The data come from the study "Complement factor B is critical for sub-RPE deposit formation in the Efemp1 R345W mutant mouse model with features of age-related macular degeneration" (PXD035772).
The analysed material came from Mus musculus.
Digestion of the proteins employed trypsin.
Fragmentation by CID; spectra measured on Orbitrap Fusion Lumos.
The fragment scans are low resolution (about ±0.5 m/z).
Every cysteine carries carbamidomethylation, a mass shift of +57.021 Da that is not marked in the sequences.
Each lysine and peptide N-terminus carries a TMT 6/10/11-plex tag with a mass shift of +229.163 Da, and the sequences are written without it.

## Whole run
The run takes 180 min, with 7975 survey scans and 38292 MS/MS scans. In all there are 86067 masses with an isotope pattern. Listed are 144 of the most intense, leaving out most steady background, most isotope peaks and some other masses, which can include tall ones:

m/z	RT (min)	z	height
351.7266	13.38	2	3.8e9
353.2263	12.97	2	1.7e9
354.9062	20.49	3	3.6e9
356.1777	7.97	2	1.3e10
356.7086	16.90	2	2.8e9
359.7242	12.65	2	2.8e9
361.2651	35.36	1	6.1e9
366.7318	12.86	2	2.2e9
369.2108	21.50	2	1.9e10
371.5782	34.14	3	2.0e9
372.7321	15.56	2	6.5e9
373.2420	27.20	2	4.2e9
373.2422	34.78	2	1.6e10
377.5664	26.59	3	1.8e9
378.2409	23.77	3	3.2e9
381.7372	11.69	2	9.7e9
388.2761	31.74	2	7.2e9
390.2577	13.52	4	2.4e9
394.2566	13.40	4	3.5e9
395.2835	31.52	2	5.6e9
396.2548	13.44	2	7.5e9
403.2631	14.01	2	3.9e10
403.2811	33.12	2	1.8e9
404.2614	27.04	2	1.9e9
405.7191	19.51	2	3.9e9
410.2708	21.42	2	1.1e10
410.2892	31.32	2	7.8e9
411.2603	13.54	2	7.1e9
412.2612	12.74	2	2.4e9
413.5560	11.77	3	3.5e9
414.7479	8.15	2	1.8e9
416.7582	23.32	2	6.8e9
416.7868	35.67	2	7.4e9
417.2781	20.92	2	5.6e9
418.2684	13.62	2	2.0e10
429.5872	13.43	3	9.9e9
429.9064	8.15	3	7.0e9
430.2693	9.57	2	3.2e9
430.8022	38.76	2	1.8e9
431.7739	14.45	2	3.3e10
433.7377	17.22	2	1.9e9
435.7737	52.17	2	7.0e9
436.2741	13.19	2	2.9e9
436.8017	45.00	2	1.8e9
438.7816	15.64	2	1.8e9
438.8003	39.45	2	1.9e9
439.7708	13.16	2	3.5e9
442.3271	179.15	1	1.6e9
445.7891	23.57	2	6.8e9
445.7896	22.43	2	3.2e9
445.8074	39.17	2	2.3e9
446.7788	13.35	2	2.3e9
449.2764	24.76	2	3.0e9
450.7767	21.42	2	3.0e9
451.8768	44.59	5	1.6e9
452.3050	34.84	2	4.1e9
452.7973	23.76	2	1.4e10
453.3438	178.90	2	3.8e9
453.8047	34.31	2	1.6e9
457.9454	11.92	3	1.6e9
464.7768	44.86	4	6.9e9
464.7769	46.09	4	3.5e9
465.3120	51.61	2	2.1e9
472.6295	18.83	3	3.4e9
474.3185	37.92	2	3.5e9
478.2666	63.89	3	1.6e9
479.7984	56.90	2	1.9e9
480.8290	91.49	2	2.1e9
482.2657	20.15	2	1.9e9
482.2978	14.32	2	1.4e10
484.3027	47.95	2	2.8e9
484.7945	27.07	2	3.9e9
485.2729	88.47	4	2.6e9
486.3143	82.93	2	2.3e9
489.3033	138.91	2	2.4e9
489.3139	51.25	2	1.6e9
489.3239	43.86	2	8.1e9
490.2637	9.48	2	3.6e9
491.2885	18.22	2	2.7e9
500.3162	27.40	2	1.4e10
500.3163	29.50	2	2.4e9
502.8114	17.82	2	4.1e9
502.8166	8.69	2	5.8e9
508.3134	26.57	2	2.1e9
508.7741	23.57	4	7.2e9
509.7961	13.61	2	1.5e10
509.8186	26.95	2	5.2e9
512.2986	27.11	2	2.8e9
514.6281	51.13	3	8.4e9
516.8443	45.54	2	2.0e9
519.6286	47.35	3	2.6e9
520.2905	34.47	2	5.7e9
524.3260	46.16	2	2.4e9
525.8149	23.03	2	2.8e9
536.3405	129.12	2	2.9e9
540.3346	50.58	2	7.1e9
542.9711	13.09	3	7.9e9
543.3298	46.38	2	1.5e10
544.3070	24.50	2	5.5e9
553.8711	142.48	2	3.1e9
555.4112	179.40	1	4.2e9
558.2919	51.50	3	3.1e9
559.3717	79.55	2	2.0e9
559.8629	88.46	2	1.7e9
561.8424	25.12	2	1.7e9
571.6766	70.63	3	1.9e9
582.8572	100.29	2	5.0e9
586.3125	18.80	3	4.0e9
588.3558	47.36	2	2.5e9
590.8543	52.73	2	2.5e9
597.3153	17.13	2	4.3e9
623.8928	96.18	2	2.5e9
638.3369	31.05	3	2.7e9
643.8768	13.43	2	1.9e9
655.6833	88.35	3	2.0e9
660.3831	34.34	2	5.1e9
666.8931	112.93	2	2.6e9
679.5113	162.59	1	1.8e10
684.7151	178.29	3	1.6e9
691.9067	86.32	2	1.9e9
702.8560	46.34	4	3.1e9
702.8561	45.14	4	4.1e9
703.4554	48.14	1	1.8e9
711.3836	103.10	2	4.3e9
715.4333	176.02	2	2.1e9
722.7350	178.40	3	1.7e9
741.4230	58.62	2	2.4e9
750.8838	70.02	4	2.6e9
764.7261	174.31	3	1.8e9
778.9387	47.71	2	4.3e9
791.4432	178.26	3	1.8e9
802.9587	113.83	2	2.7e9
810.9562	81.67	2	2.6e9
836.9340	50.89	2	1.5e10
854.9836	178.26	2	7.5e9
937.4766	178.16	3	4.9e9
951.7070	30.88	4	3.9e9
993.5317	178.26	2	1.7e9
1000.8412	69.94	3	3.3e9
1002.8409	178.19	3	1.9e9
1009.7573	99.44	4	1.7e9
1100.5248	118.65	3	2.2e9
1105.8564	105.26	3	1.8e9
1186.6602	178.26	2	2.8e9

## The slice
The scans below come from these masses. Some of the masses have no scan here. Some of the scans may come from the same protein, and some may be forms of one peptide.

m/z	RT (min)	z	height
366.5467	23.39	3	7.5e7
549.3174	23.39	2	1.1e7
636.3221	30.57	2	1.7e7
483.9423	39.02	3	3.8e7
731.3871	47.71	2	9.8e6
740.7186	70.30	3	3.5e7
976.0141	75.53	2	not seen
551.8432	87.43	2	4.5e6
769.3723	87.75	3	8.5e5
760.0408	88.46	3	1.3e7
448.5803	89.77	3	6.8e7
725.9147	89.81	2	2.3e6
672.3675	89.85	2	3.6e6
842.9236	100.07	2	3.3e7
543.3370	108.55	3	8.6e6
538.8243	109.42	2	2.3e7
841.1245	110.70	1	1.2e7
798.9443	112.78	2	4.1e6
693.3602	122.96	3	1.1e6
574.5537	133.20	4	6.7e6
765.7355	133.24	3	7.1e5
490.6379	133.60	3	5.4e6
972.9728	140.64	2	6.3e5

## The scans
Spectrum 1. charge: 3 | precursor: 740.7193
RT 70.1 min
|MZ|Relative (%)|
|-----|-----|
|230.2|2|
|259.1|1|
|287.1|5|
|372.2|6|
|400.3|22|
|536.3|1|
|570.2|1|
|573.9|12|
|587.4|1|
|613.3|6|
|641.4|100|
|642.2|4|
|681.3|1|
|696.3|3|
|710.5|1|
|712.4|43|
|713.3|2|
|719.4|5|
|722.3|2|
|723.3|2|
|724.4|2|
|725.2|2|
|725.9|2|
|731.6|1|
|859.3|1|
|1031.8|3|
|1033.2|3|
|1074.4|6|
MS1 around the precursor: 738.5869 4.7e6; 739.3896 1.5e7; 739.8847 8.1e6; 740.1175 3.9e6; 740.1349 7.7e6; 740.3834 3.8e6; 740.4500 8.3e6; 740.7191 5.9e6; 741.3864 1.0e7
What each peak is: {"536.3": "y_2", "696.3": "y_3", "1074.4": "y_7", "725.2": "y_10(2+)", "587.4": "b_1", "573.9": "b_6(2+)"}
Peptide: KPSPYDGGTYCCK [very likely]
Source protein: Myosin-binding protein C, slow-type (Mybpc1, D3YU50)

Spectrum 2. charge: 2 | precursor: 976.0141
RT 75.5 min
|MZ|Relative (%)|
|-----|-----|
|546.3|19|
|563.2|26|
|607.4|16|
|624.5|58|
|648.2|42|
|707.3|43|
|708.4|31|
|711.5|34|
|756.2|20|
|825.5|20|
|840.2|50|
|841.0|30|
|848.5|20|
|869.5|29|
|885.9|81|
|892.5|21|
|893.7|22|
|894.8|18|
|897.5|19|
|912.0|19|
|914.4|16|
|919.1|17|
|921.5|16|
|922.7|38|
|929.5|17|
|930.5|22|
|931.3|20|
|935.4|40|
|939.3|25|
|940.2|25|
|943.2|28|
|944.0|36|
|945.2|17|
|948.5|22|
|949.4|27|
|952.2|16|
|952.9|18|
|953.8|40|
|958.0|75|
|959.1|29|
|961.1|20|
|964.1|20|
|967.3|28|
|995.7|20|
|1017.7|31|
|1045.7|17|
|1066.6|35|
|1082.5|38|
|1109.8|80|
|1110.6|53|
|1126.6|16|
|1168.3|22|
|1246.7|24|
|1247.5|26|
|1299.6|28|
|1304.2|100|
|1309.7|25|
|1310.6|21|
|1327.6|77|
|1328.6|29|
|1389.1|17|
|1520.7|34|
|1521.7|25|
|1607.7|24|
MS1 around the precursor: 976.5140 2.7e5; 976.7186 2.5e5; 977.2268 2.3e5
What each peak is: {"825.5": "y_8", "1082.5": "y_11", "1309.7": "y_13", "1520.7": "y_15", "1607.7": "y_16", "756.2": "b_5", "869.5": "b_6", "1126.6": "b_9", "1327.6": "b_11", "921.5": "y_9-NH3", "1299.6": "a_11", "1328.6": "b_11 isotope"}
Peptide: NSPNNISGISNPPGTPR [near certain]
Source protein: Single-stranded DNA-binding protein 3 (Ssbp3, Q9D032)

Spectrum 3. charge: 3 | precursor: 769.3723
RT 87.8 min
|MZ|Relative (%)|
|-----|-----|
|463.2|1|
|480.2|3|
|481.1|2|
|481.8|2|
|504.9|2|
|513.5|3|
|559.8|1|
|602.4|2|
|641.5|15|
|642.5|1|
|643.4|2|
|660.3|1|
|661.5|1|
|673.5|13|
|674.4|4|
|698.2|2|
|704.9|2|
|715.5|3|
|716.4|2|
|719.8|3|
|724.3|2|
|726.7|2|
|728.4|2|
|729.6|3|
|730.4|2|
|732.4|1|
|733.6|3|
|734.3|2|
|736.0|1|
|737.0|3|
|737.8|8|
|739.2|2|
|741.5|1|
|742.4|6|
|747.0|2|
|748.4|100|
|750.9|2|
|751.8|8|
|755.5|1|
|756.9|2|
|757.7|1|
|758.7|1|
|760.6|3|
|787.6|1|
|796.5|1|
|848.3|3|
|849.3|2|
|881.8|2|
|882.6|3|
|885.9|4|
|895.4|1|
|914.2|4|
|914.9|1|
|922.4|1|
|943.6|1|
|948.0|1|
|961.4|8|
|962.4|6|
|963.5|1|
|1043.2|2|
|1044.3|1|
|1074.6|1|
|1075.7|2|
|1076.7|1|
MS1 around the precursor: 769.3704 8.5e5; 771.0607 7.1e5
What each peak is: {"480.2": "y_3", "848.3": "y_7", "961.4": "y_8", "739.2": "y_14(2+)", "734.3": "y_6-NH3", "673.5": "b_11(2+) or y_12-H2O(2+)", "849.3": "y_7 isotope"}
Peptide: QMARP[+15.9949]GGEGTDLPVGDW[+31.9898]SR [likely] or QM[+15.9949]ARPGGEGTDLPVGDW[+31.9898]SR [long shot]
The site of the modification is ambiguous.
Source protein: Laminin subunit alpha-3 (Lama3, Q61789)

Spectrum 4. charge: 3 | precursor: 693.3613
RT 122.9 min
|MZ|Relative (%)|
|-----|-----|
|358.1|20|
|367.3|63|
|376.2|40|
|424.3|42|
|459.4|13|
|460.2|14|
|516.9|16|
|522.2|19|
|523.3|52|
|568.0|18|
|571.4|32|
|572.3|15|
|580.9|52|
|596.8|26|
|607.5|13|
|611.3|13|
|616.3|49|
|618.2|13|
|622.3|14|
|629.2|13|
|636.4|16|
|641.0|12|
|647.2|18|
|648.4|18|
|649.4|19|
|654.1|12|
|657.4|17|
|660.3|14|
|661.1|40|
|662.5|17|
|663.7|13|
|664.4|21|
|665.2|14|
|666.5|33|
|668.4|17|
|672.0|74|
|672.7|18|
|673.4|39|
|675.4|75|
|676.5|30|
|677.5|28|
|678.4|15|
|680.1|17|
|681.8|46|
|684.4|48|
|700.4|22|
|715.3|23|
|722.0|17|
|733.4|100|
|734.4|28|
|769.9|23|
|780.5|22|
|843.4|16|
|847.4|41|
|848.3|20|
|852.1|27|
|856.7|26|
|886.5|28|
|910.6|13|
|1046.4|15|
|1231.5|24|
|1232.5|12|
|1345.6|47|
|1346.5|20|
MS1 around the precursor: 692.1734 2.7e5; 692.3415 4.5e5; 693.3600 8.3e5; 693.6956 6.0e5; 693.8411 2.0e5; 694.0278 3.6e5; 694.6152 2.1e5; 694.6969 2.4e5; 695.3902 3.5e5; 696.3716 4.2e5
What each peak is: {"376.2": "y_1", "523.3": "y_2", "636.4": "y_3", "733.4": "y_4", "367.3": "y_4(2+)", "847.4": "y_5", "424.3": "y_5(2+)", "516.9": "y_8(2+)", "596.8": "y_9(2+)", "661.1": "y_10(2+)", "571.4": "b_3", "700.4": "b_4", "886.5": "b_6", "1046.4": "b_7", "580.9": "b_9(2+)", "1231.5": "b_10", "616.3": "b_10(2+)", "1345.6": "b_11", "673.4": "b_11(2+)", "722.0": "b_12(2+)", "607.5": "b_10-H2O(2+)", "664.4": "b_11-H2O(2+)", "852.1": "b_14(2+) or y_14-NH3(2+)", "572.3": "b_3 isotope", "734.4": "y_4 isotope", "848.3": "y_5 isotope", "1232.5": "b_10 isotope", "1346.5": "b_11 isotope"}
Peptide: ELVEGECGGANPLM[+15.9949]K [near certain]
Source protein: Peroxisomal targeting signal 1 receptor (Pex5, O09012)

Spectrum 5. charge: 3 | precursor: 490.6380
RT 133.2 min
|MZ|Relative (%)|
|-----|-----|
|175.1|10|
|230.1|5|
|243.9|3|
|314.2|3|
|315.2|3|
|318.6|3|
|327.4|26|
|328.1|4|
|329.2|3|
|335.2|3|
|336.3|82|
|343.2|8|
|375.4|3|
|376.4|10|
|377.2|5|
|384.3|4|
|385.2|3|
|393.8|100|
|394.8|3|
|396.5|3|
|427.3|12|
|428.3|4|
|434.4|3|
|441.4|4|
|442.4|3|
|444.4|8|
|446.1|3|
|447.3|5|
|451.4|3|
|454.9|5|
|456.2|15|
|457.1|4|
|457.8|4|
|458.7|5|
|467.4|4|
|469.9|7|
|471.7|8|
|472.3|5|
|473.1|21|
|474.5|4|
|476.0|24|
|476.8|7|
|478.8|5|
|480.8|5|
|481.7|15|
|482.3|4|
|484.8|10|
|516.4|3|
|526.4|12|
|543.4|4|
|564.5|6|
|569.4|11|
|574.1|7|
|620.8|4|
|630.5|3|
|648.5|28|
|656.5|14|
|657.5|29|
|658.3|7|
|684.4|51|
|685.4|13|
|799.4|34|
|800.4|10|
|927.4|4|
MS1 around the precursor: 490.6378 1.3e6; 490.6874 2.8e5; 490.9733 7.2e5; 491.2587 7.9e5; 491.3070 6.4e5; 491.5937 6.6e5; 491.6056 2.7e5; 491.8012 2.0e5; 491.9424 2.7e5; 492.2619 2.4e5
What each peak is: {"175.1": "y_1", "444.4": "y_3", "543.4": "y_4", "336.3": "y_5(2+)", "393.8": "y_6(2+)", "451.4": "y_7(2+)", "343.2": "b_1", "456.2": "b_2", "569.4": "b_3", "684.4": "b_4", "799.4": "b_5", "927.4": "b_6", "648.5": "b_9(2+)", "314.2": "y_2-NH3", "427.3": "y_3-NH3", "526.4": "y_4-NH3", "315.2": "a_1", "484.8": "precursor-H2O(3+)", "457.1": "b_2 isotope", "685.4": "b_4 isotope", "800.4": "b_5 isotope"}
Peptide: LLIDDQVLRR [near certain]
Source protein: Laminin subunit alpha-3 (Lama3, Q61789)

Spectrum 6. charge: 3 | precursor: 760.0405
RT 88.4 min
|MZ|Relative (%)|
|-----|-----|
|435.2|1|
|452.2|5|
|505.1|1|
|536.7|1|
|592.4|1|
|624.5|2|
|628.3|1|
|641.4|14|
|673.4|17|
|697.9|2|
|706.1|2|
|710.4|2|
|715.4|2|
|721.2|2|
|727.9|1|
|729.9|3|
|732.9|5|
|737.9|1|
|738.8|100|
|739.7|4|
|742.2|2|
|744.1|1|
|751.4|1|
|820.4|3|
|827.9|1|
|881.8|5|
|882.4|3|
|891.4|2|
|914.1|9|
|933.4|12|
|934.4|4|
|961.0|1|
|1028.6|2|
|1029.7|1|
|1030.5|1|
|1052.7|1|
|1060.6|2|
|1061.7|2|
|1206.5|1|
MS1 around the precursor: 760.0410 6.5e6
What each peak is: {"452.2": "y_3", "820.4": "y_7", "933.4": "y_8", "641.4": "y_18(3+)", "673.4": "b_11(2+)", "729.9": "b_12(2+)", "914.1": "b_16(2+)", "934.4": "y_8 isotope"}
Peptide: QMARP[+15.9949]GGEGTDLPVGDW[+3.9949]SR [toss-up] or QM[+15.9949]ARPGGEGTDLPVGDW[+3.9949]SR [toss-up]
The site of the modification is ambiguous.
Source protein: Laminin subunit alpha-3 (Lama3, Q61789)

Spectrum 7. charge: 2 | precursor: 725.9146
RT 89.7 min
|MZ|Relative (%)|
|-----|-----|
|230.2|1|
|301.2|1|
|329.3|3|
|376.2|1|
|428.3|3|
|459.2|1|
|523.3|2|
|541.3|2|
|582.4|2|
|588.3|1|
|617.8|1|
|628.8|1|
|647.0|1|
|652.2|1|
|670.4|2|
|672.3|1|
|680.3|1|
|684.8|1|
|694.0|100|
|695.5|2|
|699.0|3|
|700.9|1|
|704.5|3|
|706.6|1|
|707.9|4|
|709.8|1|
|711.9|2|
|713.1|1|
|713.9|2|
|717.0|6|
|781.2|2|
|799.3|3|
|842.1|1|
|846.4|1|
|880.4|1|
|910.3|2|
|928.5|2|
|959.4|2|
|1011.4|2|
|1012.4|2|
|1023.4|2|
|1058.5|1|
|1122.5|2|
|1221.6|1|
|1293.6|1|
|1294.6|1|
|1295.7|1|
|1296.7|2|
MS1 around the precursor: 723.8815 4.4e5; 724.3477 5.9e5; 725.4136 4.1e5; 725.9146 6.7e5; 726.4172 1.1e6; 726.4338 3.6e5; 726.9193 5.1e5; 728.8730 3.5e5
What each peak is: {"910.3": "y_5", "1122.5": "y_7", "329.3": "b_1", "428.3": "b_2", "670.4": "b_4", "799.3": "b_5", "717.0": "precursor-H2O(2+)"}
Peptide: VVIEEEM[+15.9949]K [very likely]
Source protein: MRG/MORF4L-binding protein (Mrgbp, Q9DAT2)

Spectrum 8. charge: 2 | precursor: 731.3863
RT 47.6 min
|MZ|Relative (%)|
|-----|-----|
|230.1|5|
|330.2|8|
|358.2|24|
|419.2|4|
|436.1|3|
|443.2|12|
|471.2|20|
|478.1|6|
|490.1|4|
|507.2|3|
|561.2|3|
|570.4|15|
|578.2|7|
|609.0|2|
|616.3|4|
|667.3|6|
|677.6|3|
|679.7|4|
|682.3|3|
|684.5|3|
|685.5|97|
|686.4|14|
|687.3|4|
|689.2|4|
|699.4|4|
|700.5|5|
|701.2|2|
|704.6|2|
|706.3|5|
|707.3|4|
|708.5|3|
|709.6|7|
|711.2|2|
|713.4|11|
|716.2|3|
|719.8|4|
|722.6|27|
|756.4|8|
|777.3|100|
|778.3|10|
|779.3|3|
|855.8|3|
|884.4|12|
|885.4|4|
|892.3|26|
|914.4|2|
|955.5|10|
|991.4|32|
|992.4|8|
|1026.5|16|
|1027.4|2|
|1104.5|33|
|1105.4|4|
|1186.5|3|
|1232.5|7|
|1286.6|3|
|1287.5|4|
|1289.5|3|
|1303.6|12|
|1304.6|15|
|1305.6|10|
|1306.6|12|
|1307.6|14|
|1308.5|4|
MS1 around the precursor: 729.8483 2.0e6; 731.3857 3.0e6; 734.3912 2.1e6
What each peak is: {"436.1": "y_3", "507.2": "y_4", "578.2": "y_5", "706.3": "y_6", "777.3": "y_7", "892.3": "y_8", "991.4": "y_9", "1104.5": "y_10", "358.2": "b_1", "471.2": "b_2", "570.4": "b_3", "685.5": "b_4", "756.4": "b_5", "884.4": "b_6", "955.5": "b_7", "1026.5": "b_8", "1186.5": "b_9", "1287.5": "b_10", "419.2": "y_3-NH3", "490.1": "y_4-NH3", "561.2": "y_5-NH3", "689.2": "y_6-NH3", "667.3": "b_4-H2O", "330.2": "a_1", "443.2": "a_2", "722.6": "precursor-H2O(2+)", "686.4": "b_4 isotope", "778.3": "y_7 isotope", "885.4": "b_6 isotope", "992.4": "y_9 isotope", "1027.4": "b_8 isotope", "1105.4": "y_10 isotope"}
Peptide: QIVDAQAACTR [near certain]
Source protein: Protein PML (Pml, Q60953)

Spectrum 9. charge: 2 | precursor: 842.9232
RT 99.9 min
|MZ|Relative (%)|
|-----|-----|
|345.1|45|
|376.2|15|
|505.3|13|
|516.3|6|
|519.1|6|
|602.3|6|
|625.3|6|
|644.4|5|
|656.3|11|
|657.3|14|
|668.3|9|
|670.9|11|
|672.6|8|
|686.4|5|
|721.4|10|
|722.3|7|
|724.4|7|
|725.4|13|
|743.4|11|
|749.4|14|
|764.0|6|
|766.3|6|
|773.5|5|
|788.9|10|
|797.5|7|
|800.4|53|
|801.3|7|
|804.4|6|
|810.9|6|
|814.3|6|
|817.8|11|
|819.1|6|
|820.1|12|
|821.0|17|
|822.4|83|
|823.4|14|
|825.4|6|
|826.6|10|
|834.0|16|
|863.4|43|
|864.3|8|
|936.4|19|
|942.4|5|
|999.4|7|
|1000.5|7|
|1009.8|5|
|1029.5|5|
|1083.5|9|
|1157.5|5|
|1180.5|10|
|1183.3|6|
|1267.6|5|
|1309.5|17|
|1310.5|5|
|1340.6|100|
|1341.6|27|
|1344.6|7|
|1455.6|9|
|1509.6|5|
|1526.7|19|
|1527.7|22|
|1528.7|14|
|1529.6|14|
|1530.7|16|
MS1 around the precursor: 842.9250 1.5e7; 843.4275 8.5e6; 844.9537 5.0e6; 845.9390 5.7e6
What each peak is: {"376.2": "y_1", "505.3": "y_2", "668.3": "y_3", "725.4": "y_4", "822.4": "y_5", "936.4": "y_6", "1083.5": "y_7", "1340.6": "y_9", "670.9": "y_9(2+)", "345.1": "b_1", "602.3": "b_3", "749.4": "b_4", "863.4": "b_5", "1180.5": "b_8", "1309.5": "b_9", "804.4": "y_5-H2O", "942.4": "b_6-H2O", "999.4": "b_7-H2O", "721.4": "a_4", "834.0": "precursor-H2O(2+)", "823.4": "y_5 isotope", "864.3": "b_5 isotope", "1310.5": "b_9 isotope", "1341.6": "y_9 isotope"}
Peptide: DPCFNPGYEK [near certain]
Source protein: Ectonucleoside triphosphate diphosphohydrolase 1 (Entpd1, P55772)

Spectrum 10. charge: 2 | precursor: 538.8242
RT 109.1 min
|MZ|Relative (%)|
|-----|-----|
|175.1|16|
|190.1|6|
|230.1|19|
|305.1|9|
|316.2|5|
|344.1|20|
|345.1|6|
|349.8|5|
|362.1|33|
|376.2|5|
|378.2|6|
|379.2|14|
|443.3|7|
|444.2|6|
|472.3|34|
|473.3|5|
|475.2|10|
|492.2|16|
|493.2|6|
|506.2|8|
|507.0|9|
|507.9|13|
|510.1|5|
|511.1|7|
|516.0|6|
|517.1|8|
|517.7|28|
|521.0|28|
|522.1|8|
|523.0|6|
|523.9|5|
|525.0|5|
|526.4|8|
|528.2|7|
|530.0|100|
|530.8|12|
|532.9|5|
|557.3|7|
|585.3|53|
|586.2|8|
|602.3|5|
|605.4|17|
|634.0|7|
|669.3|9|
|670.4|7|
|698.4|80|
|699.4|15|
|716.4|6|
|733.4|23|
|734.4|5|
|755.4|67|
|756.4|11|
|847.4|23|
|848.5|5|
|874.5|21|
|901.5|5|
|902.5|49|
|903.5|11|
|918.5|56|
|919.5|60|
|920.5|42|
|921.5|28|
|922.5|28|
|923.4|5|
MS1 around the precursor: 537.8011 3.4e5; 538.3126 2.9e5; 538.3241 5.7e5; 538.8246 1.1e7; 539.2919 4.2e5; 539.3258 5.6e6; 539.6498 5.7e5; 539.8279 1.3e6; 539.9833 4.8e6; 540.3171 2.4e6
What each peak is: {"175.1": "y_1", "379.2": "y_3", "492.2": "y_4", "605.4": "y_5", "733.4": "y_6", "344.1": "b_1", "472.3": "b_2", "585.3": "b_3", "698.4": "b_4", "755.4": "b_5", "902.5": "b_6", "305.1": "y_2-NH3", "362.1": "y_3-NH3", "716.4": "y_6-NH3", "316.2": "a_1", "557.3": "a_3", "874.5": "a_6", "530.0": "precursor-H2O(2+)", "473.3": "b_2 isotope", "493.2": "y_4 isotope", "586.2": "b_3 isotope", "699.4": "b_4 isotope", "734.4": "y_6 isotope", "756.4": "b_5 isotope", "903.5": "b_6 isotope"}
Peptide: NQLLGFR [near certain]
Source protein: Laminin subunit alpha-3 (Lama3, Q61789)

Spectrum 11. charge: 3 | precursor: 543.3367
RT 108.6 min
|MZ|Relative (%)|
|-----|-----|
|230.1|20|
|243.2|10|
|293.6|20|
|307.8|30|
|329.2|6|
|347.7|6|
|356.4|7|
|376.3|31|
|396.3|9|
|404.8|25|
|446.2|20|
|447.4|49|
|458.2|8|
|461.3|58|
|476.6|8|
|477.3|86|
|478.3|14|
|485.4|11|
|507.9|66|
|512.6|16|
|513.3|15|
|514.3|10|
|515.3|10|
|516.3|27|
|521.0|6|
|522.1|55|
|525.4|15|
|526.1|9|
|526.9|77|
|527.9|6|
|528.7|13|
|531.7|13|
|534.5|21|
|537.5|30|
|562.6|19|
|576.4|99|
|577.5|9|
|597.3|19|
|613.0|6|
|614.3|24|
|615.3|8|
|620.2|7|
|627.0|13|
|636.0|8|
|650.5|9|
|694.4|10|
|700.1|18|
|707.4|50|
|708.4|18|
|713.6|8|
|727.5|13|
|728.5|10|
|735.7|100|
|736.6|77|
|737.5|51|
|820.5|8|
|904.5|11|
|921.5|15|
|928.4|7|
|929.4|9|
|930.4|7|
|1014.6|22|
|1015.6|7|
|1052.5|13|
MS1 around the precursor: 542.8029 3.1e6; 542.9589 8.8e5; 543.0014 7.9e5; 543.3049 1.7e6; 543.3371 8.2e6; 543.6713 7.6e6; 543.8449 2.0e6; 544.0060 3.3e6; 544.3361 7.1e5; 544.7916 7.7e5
What each peak is: {"376.3": "y_1", "477.3": "y_2", "707.4": "y_4", "820.5": "y_5", "1014.6": "y_7", "507.9": "y_7(2+)", "650.5": "y_9(2+)", "329.2": "b_1", "485.4": "b_2", "243.2": "b_2(2+)", "614.3": "b_3", "307.8": "b_3(2+)", "356.4": "b_4(2+)", "404.8": "b_5(2+)", "921.5": "b_6", "461.3": "b_6(2+)", "1052.5": "b_7", "526.9": "b_7(2+)", "627.0": "b_9(2+)", "597.3": "b_3-NH3", "694.4": "b_4-NH3", "576.4": "y_3 or b_8(2+)", "537.5": "precursor-H2O(3+)", "478.3": "y_2 isotope", "615.3": "b_3 isotope", "708.4": "y_4 isotope", "1015.6": "y_7 isotope"}
Peptide: VREPPIMVTK [near certain]
Source protein: Myosin-binding protein C, slow-type (Mybpc1, D3YU50)

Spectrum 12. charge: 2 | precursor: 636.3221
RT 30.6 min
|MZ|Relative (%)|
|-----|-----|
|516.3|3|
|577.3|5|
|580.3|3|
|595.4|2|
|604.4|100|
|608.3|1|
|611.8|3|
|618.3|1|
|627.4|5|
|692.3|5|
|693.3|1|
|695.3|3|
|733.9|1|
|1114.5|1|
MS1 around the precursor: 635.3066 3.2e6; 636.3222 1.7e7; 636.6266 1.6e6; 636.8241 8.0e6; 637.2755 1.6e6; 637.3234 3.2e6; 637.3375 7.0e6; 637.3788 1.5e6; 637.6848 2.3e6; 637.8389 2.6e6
What each peak is: {"580.3": "y_3", "695.3": "y_4", "577.3": "b_3", "692.3": "b_4", "627.4": "precursor-H2O(2+)", "693.3": "b_4 isotope"}
Peptide: TMDDM[+15.9949]GK [very likely]
Source protein: Amine oxidase [flavin-containing] A (Maoa, Q64133)

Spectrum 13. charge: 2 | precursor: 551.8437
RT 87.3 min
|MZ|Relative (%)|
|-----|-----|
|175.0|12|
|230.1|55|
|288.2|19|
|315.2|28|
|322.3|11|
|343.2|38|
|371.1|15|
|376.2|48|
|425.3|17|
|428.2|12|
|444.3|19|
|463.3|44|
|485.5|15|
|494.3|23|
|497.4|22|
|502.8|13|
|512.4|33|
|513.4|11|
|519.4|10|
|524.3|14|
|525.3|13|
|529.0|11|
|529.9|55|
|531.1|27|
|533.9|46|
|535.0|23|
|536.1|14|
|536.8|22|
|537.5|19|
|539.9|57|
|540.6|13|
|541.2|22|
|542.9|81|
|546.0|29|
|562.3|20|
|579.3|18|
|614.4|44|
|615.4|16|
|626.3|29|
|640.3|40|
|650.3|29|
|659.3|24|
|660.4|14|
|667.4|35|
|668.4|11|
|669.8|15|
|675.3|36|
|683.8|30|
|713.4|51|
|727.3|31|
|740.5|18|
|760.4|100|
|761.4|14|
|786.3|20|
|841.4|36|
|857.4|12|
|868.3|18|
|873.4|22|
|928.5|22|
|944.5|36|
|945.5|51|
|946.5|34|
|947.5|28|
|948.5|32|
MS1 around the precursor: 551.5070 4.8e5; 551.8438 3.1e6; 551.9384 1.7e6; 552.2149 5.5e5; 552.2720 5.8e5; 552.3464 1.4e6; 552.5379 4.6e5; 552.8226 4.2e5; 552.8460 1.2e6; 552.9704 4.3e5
What each peak is: {"175.0": "y_1", "659.3": "y_6", "760.4": "y_7", "343.2": "b_1", "444.3": "b_2", "614.4": "b_4", "713.4": "b_5", "841.4": "b_6", "928.5": "b_7", "315.2": "a_1", "542.9": "precursor-H2O(2+)", "615.4": "b_4 isotope", "660.4": "y_6 isotope", "761.4": "y_7 isotope"}
Peptide: ITLGVQSR [very likely]
Source protein: Mitochondrial adenyl nucleotide antiporter SLC25A25 (Slc25a25, A2ASZ8)

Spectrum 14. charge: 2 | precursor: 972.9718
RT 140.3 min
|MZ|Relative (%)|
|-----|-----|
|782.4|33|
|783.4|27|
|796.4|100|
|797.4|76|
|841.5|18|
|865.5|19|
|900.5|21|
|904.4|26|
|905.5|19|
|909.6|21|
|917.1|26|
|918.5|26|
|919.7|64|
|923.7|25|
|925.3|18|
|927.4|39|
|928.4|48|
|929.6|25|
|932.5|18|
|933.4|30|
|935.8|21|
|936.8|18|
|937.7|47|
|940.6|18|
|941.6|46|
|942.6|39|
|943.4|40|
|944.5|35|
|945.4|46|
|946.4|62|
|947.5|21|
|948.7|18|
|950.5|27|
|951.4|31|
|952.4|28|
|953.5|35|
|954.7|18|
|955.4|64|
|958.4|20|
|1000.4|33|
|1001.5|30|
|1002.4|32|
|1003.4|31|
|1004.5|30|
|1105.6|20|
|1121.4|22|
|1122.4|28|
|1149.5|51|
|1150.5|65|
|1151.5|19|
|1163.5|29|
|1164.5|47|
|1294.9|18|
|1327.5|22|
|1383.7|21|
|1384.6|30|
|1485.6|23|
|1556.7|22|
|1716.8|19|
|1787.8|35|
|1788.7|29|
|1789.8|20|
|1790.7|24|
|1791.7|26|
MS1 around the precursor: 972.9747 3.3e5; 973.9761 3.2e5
What each peak is: {"796.4": "y_4", "943.4": "y_5", "1000.4": "y_6", "1163.5": "y_7", "1383.7": "y_9", "782.4": "b_5", "945.4": "b_6", "1002.4": "b_7", "1149.5": "b_8", "927.4": "b_6-H2O"}
Peptide: CATGYYGFPYCK [likely]
Source protein: Laminin subunit alpha-3 (Lama3, Q61789), if the peptide is right

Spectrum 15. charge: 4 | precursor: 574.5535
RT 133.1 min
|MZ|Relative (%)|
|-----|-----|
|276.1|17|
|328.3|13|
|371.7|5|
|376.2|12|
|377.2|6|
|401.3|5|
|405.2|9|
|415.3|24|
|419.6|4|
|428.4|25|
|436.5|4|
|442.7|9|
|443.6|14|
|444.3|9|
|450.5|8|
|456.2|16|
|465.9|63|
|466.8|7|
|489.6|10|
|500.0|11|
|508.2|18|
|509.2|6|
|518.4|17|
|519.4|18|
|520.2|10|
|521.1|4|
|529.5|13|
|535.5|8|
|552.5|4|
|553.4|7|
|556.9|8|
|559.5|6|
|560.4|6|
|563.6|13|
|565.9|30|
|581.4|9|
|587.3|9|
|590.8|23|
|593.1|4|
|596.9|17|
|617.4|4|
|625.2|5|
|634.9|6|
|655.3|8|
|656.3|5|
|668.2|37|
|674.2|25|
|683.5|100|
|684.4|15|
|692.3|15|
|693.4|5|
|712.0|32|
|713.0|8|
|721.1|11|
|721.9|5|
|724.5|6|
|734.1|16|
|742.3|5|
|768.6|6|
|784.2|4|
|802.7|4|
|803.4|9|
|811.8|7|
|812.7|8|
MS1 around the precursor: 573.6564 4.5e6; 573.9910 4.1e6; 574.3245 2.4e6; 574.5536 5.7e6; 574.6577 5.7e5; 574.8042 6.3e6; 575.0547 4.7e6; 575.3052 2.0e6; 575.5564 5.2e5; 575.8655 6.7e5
What each peak is: {"276.1": "y_2", "405.2": "y_3", "518.4": "y_4", "655.3": "y_5", "328.3": "y_5(2+)", "742.3": "y_6", "428.4": "y_7(2+)", "556.9": "y_10(2+)", "683.5": "y_13(2+)", "456.2": "y_13(3+)", "734.1": "y_14(2+)", "508.2": "b_2", "692.3": "b_4", "415.3": "b_5(2+)", "465.9": "b_6(2+)", "721.1": "b_12(2+)", "712.0": "b_12-H2O(2+)", "509.2": "b_2 isotope", "693.4": "b_4 isotope"}
Peptide: YDIAHTPGVAADLSHIETR [near certain]
Source protein: Malate dehydrogenase, mitochondrial (Mdh2, P08249)

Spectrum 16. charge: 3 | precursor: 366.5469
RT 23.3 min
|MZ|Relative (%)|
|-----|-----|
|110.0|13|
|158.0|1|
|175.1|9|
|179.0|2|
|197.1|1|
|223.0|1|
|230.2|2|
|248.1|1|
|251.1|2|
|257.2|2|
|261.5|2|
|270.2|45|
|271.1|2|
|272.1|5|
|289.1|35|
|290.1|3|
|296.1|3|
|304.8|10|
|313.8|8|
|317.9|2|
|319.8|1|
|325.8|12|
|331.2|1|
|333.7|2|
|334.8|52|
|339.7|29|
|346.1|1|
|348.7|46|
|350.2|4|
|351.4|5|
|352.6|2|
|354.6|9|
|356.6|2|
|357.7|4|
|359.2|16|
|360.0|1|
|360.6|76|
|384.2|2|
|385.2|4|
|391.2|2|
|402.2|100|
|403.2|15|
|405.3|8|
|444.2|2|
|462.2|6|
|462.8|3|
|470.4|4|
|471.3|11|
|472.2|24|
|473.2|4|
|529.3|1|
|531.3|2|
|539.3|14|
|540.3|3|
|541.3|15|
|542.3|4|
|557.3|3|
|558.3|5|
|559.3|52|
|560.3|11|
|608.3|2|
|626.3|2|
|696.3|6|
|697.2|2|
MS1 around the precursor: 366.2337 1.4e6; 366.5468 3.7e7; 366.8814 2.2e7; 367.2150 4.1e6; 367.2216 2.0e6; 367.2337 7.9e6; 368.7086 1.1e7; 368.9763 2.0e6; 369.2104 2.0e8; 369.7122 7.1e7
What each peak is: {"175.1": "y_1", "289.1": "y_2", "402.2": "y_3", "539.3": "y_4", "270.2": "y_4(2+)", "626.3": "y_5", "313.8": "y_5(2+)", "359.2": "b_1", "472.2": "b_2", "559.3": "b_3", "696.3": "b_4", "348.7": "b_4(2+)", "405.3": "b_5(2+)", "272.1": "y_2-NH3", "385.2": "y_3-NH3", "608.3": "y_5-H2O", "304.8": "y_5-H2O(2+)", "541.3": "b_3-H2O", "339.7": "b_4-H2O(2+)", "444.2": "a_2", "531.3": "a_3", "360.6": "precursor-H2O(3+)", "110.0": "immonium H", "403.2": "y_3 isotope", "473.2": "b_2 isotope", "540.3": "y_4 isotope", "542.3": "b_3-H2O isotope", "560.3": "b_3 isotope", "697.2": "b_4 isotope"}
Peptide: ELSHLNR [near certain]
Source protein: Laminin subunit alpha-3 (Lama3, Q61789)

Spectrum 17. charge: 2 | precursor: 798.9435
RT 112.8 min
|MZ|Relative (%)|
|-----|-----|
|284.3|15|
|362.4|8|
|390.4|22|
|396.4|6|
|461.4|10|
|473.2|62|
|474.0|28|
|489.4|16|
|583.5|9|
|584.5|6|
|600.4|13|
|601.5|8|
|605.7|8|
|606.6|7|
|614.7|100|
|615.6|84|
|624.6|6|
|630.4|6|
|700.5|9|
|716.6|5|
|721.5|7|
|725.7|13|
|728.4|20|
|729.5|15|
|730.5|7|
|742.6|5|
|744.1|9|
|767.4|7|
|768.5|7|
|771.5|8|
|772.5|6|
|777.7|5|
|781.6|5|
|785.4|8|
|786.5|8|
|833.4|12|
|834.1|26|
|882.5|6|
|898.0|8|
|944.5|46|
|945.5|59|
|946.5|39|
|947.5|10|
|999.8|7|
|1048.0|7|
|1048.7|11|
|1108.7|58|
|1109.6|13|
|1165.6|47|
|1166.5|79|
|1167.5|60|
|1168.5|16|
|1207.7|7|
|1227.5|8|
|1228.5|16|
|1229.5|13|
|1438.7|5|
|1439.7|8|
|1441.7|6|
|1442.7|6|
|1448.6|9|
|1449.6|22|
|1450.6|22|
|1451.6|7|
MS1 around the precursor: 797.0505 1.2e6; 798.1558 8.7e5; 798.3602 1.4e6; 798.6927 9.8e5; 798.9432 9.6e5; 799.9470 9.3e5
What each peak is: {"624.6": "y_3", "1108.7": "y_9", "1207.7": "y_10", "390.4": "b_1", "489.4": "b_2", "362.4": "a_1", "461.4": "a_2", "1109.6": "y_9 isotope"}
Peptide: CVPSGGSVFTK [very likely]
Source protein: Cilia- and flagella-associated protein 298 (Cfap298, Q8BL95)

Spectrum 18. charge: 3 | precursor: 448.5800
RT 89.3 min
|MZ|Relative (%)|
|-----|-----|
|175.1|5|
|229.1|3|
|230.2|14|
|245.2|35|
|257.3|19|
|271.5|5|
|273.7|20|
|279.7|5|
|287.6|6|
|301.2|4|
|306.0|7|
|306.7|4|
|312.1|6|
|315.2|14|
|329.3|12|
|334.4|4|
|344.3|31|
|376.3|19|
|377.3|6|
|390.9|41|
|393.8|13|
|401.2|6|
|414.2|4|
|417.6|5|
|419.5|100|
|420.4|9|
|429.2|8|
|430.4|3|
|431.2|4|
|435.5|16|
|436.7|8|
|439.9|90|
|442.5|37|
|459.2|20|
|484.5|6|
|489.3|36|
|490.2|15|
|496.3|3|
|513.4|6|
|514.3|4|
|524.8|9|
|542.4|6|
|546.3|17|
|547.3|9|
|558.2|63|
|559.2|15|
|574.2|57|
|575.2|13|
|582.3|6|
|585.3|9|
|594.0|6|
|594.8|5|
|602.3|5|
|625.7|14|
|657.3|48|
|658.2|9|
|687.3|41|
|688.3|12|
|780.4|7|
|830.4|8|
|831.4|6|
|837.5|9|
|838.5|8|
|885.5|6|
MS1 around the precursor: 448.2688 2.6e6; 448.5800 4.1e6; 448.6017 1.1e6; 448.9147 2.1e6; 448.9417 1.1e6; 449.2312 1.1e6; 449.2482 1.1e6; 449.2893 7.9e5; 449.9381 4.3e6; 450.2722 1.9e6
What each peak is: {"175.1": "y_1", "312.1": "y_2", "459.2": "y_3", "574.2": "y_4", "287.6": "y_4(2+)", "687.3": "y_5", "344.3": "y_5(2+)", "393.8": "y_6(2+)", "301.2": "b_1", "429.2": "b_2", "558.2": "b_3", "657.3": "b_4", "329.3": "b_4(2+)", "885.5": "b_6", "585.3": "b_8(2+)", "401.2": "a_2", "230.2": "y_3(2+) or y_5(3+)", "442.5": "precursor-H2O(3+)", "559.2": "b_3 isotope", "575.2": "y_4 isotope", "658.2": "b_4 isotope", "688.3": "y_5 isotope"}
Peptide: AQEVLDFHR [near certain]
Source protein: Retinol-binding protein 3 (Rbp3, P49194)

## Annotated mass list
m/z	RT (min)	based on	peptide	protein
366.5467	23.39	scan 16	ELSHLNR	Lama3
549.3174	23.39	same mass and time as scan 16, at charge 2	ELSHLNR	Lama3
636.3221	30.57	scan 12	TMDDM[+15.9949]GK	Maoa
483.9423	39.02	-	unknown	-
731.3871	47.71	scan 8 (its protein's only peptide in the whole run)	QIVDAQAACTR	Pml (rests on one peptide)
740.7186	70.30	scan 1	KPSPYDGGTYCCK	Mybpc1
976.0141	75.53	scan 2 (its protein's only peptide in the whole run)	NSPNNISGISNPPGTPR	Ssbp3 (rests on one peptide)
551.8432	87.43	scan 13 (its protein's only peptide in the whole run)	ITLGVQSR	Slc25a25 (rests on one peptide)
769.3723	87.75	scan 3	QMARP[+15.9949]GGEGTDLPVGDW[+31.9898]SR (site uncertain)	Lama3
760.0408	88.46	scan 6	QMARP[+15.9949]GGEGTDLPVGDW[+3.9949]SR (site uncertain)	Lama3
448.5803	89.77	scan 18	AQEVLDFHR	Rbp3
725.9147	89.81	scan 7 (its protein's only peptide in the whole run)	VVIEEEM[+15.9949]K	Mrgbp (rests on one peptide)
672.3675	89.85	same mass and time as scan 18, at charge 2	AQEVLDFHR	Rbp3
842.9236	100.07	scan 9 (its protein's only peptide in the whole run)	DPCFNPGYEK	Entpd1 (rests on one peptide)
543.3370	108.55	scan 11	VREPPIMVTK	Mybpc1
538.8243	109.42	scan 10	NQLLGFR	Lama3
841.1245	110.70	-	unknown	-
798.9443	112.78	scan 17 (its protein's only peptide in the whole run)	CVPSGGSVFTK	Cfap298 (rests on one peptide)
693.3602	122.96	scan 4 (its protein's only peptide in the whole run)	ELVEGECGGANPLM[+15.9949]K	Pex5 (rests on one peptide)
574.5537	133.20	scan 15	YDIAHTPGVAADLSHIETR	Mdh2
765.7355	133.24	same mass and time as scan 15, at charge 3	YDIAHTPGVAADLSHIETR	Mdh2
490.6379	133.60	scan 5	LLIDDQVLRR	Lama3
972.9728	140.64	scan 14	CATGYYGFPYCK (uncertain)	Lama3, if the peptide is right

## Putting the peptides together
- Scans 1 and 11: 2 peptides of Myosin-binding protein C, slow-type (Mybpc1, D3YU50). These scans cover residues 324-333 and 1077-1089 of its 1127 residues.
- Scans 3, 5, 6, 10 and 16: 4 peptides of Laminin subunit alpha-3 (Lama3, Q61789). These scans cover residues 1869-1875, 1891-1897, 1947-1965 and 2858-2867 of its 3330 residues. Scan 14 may belong here too.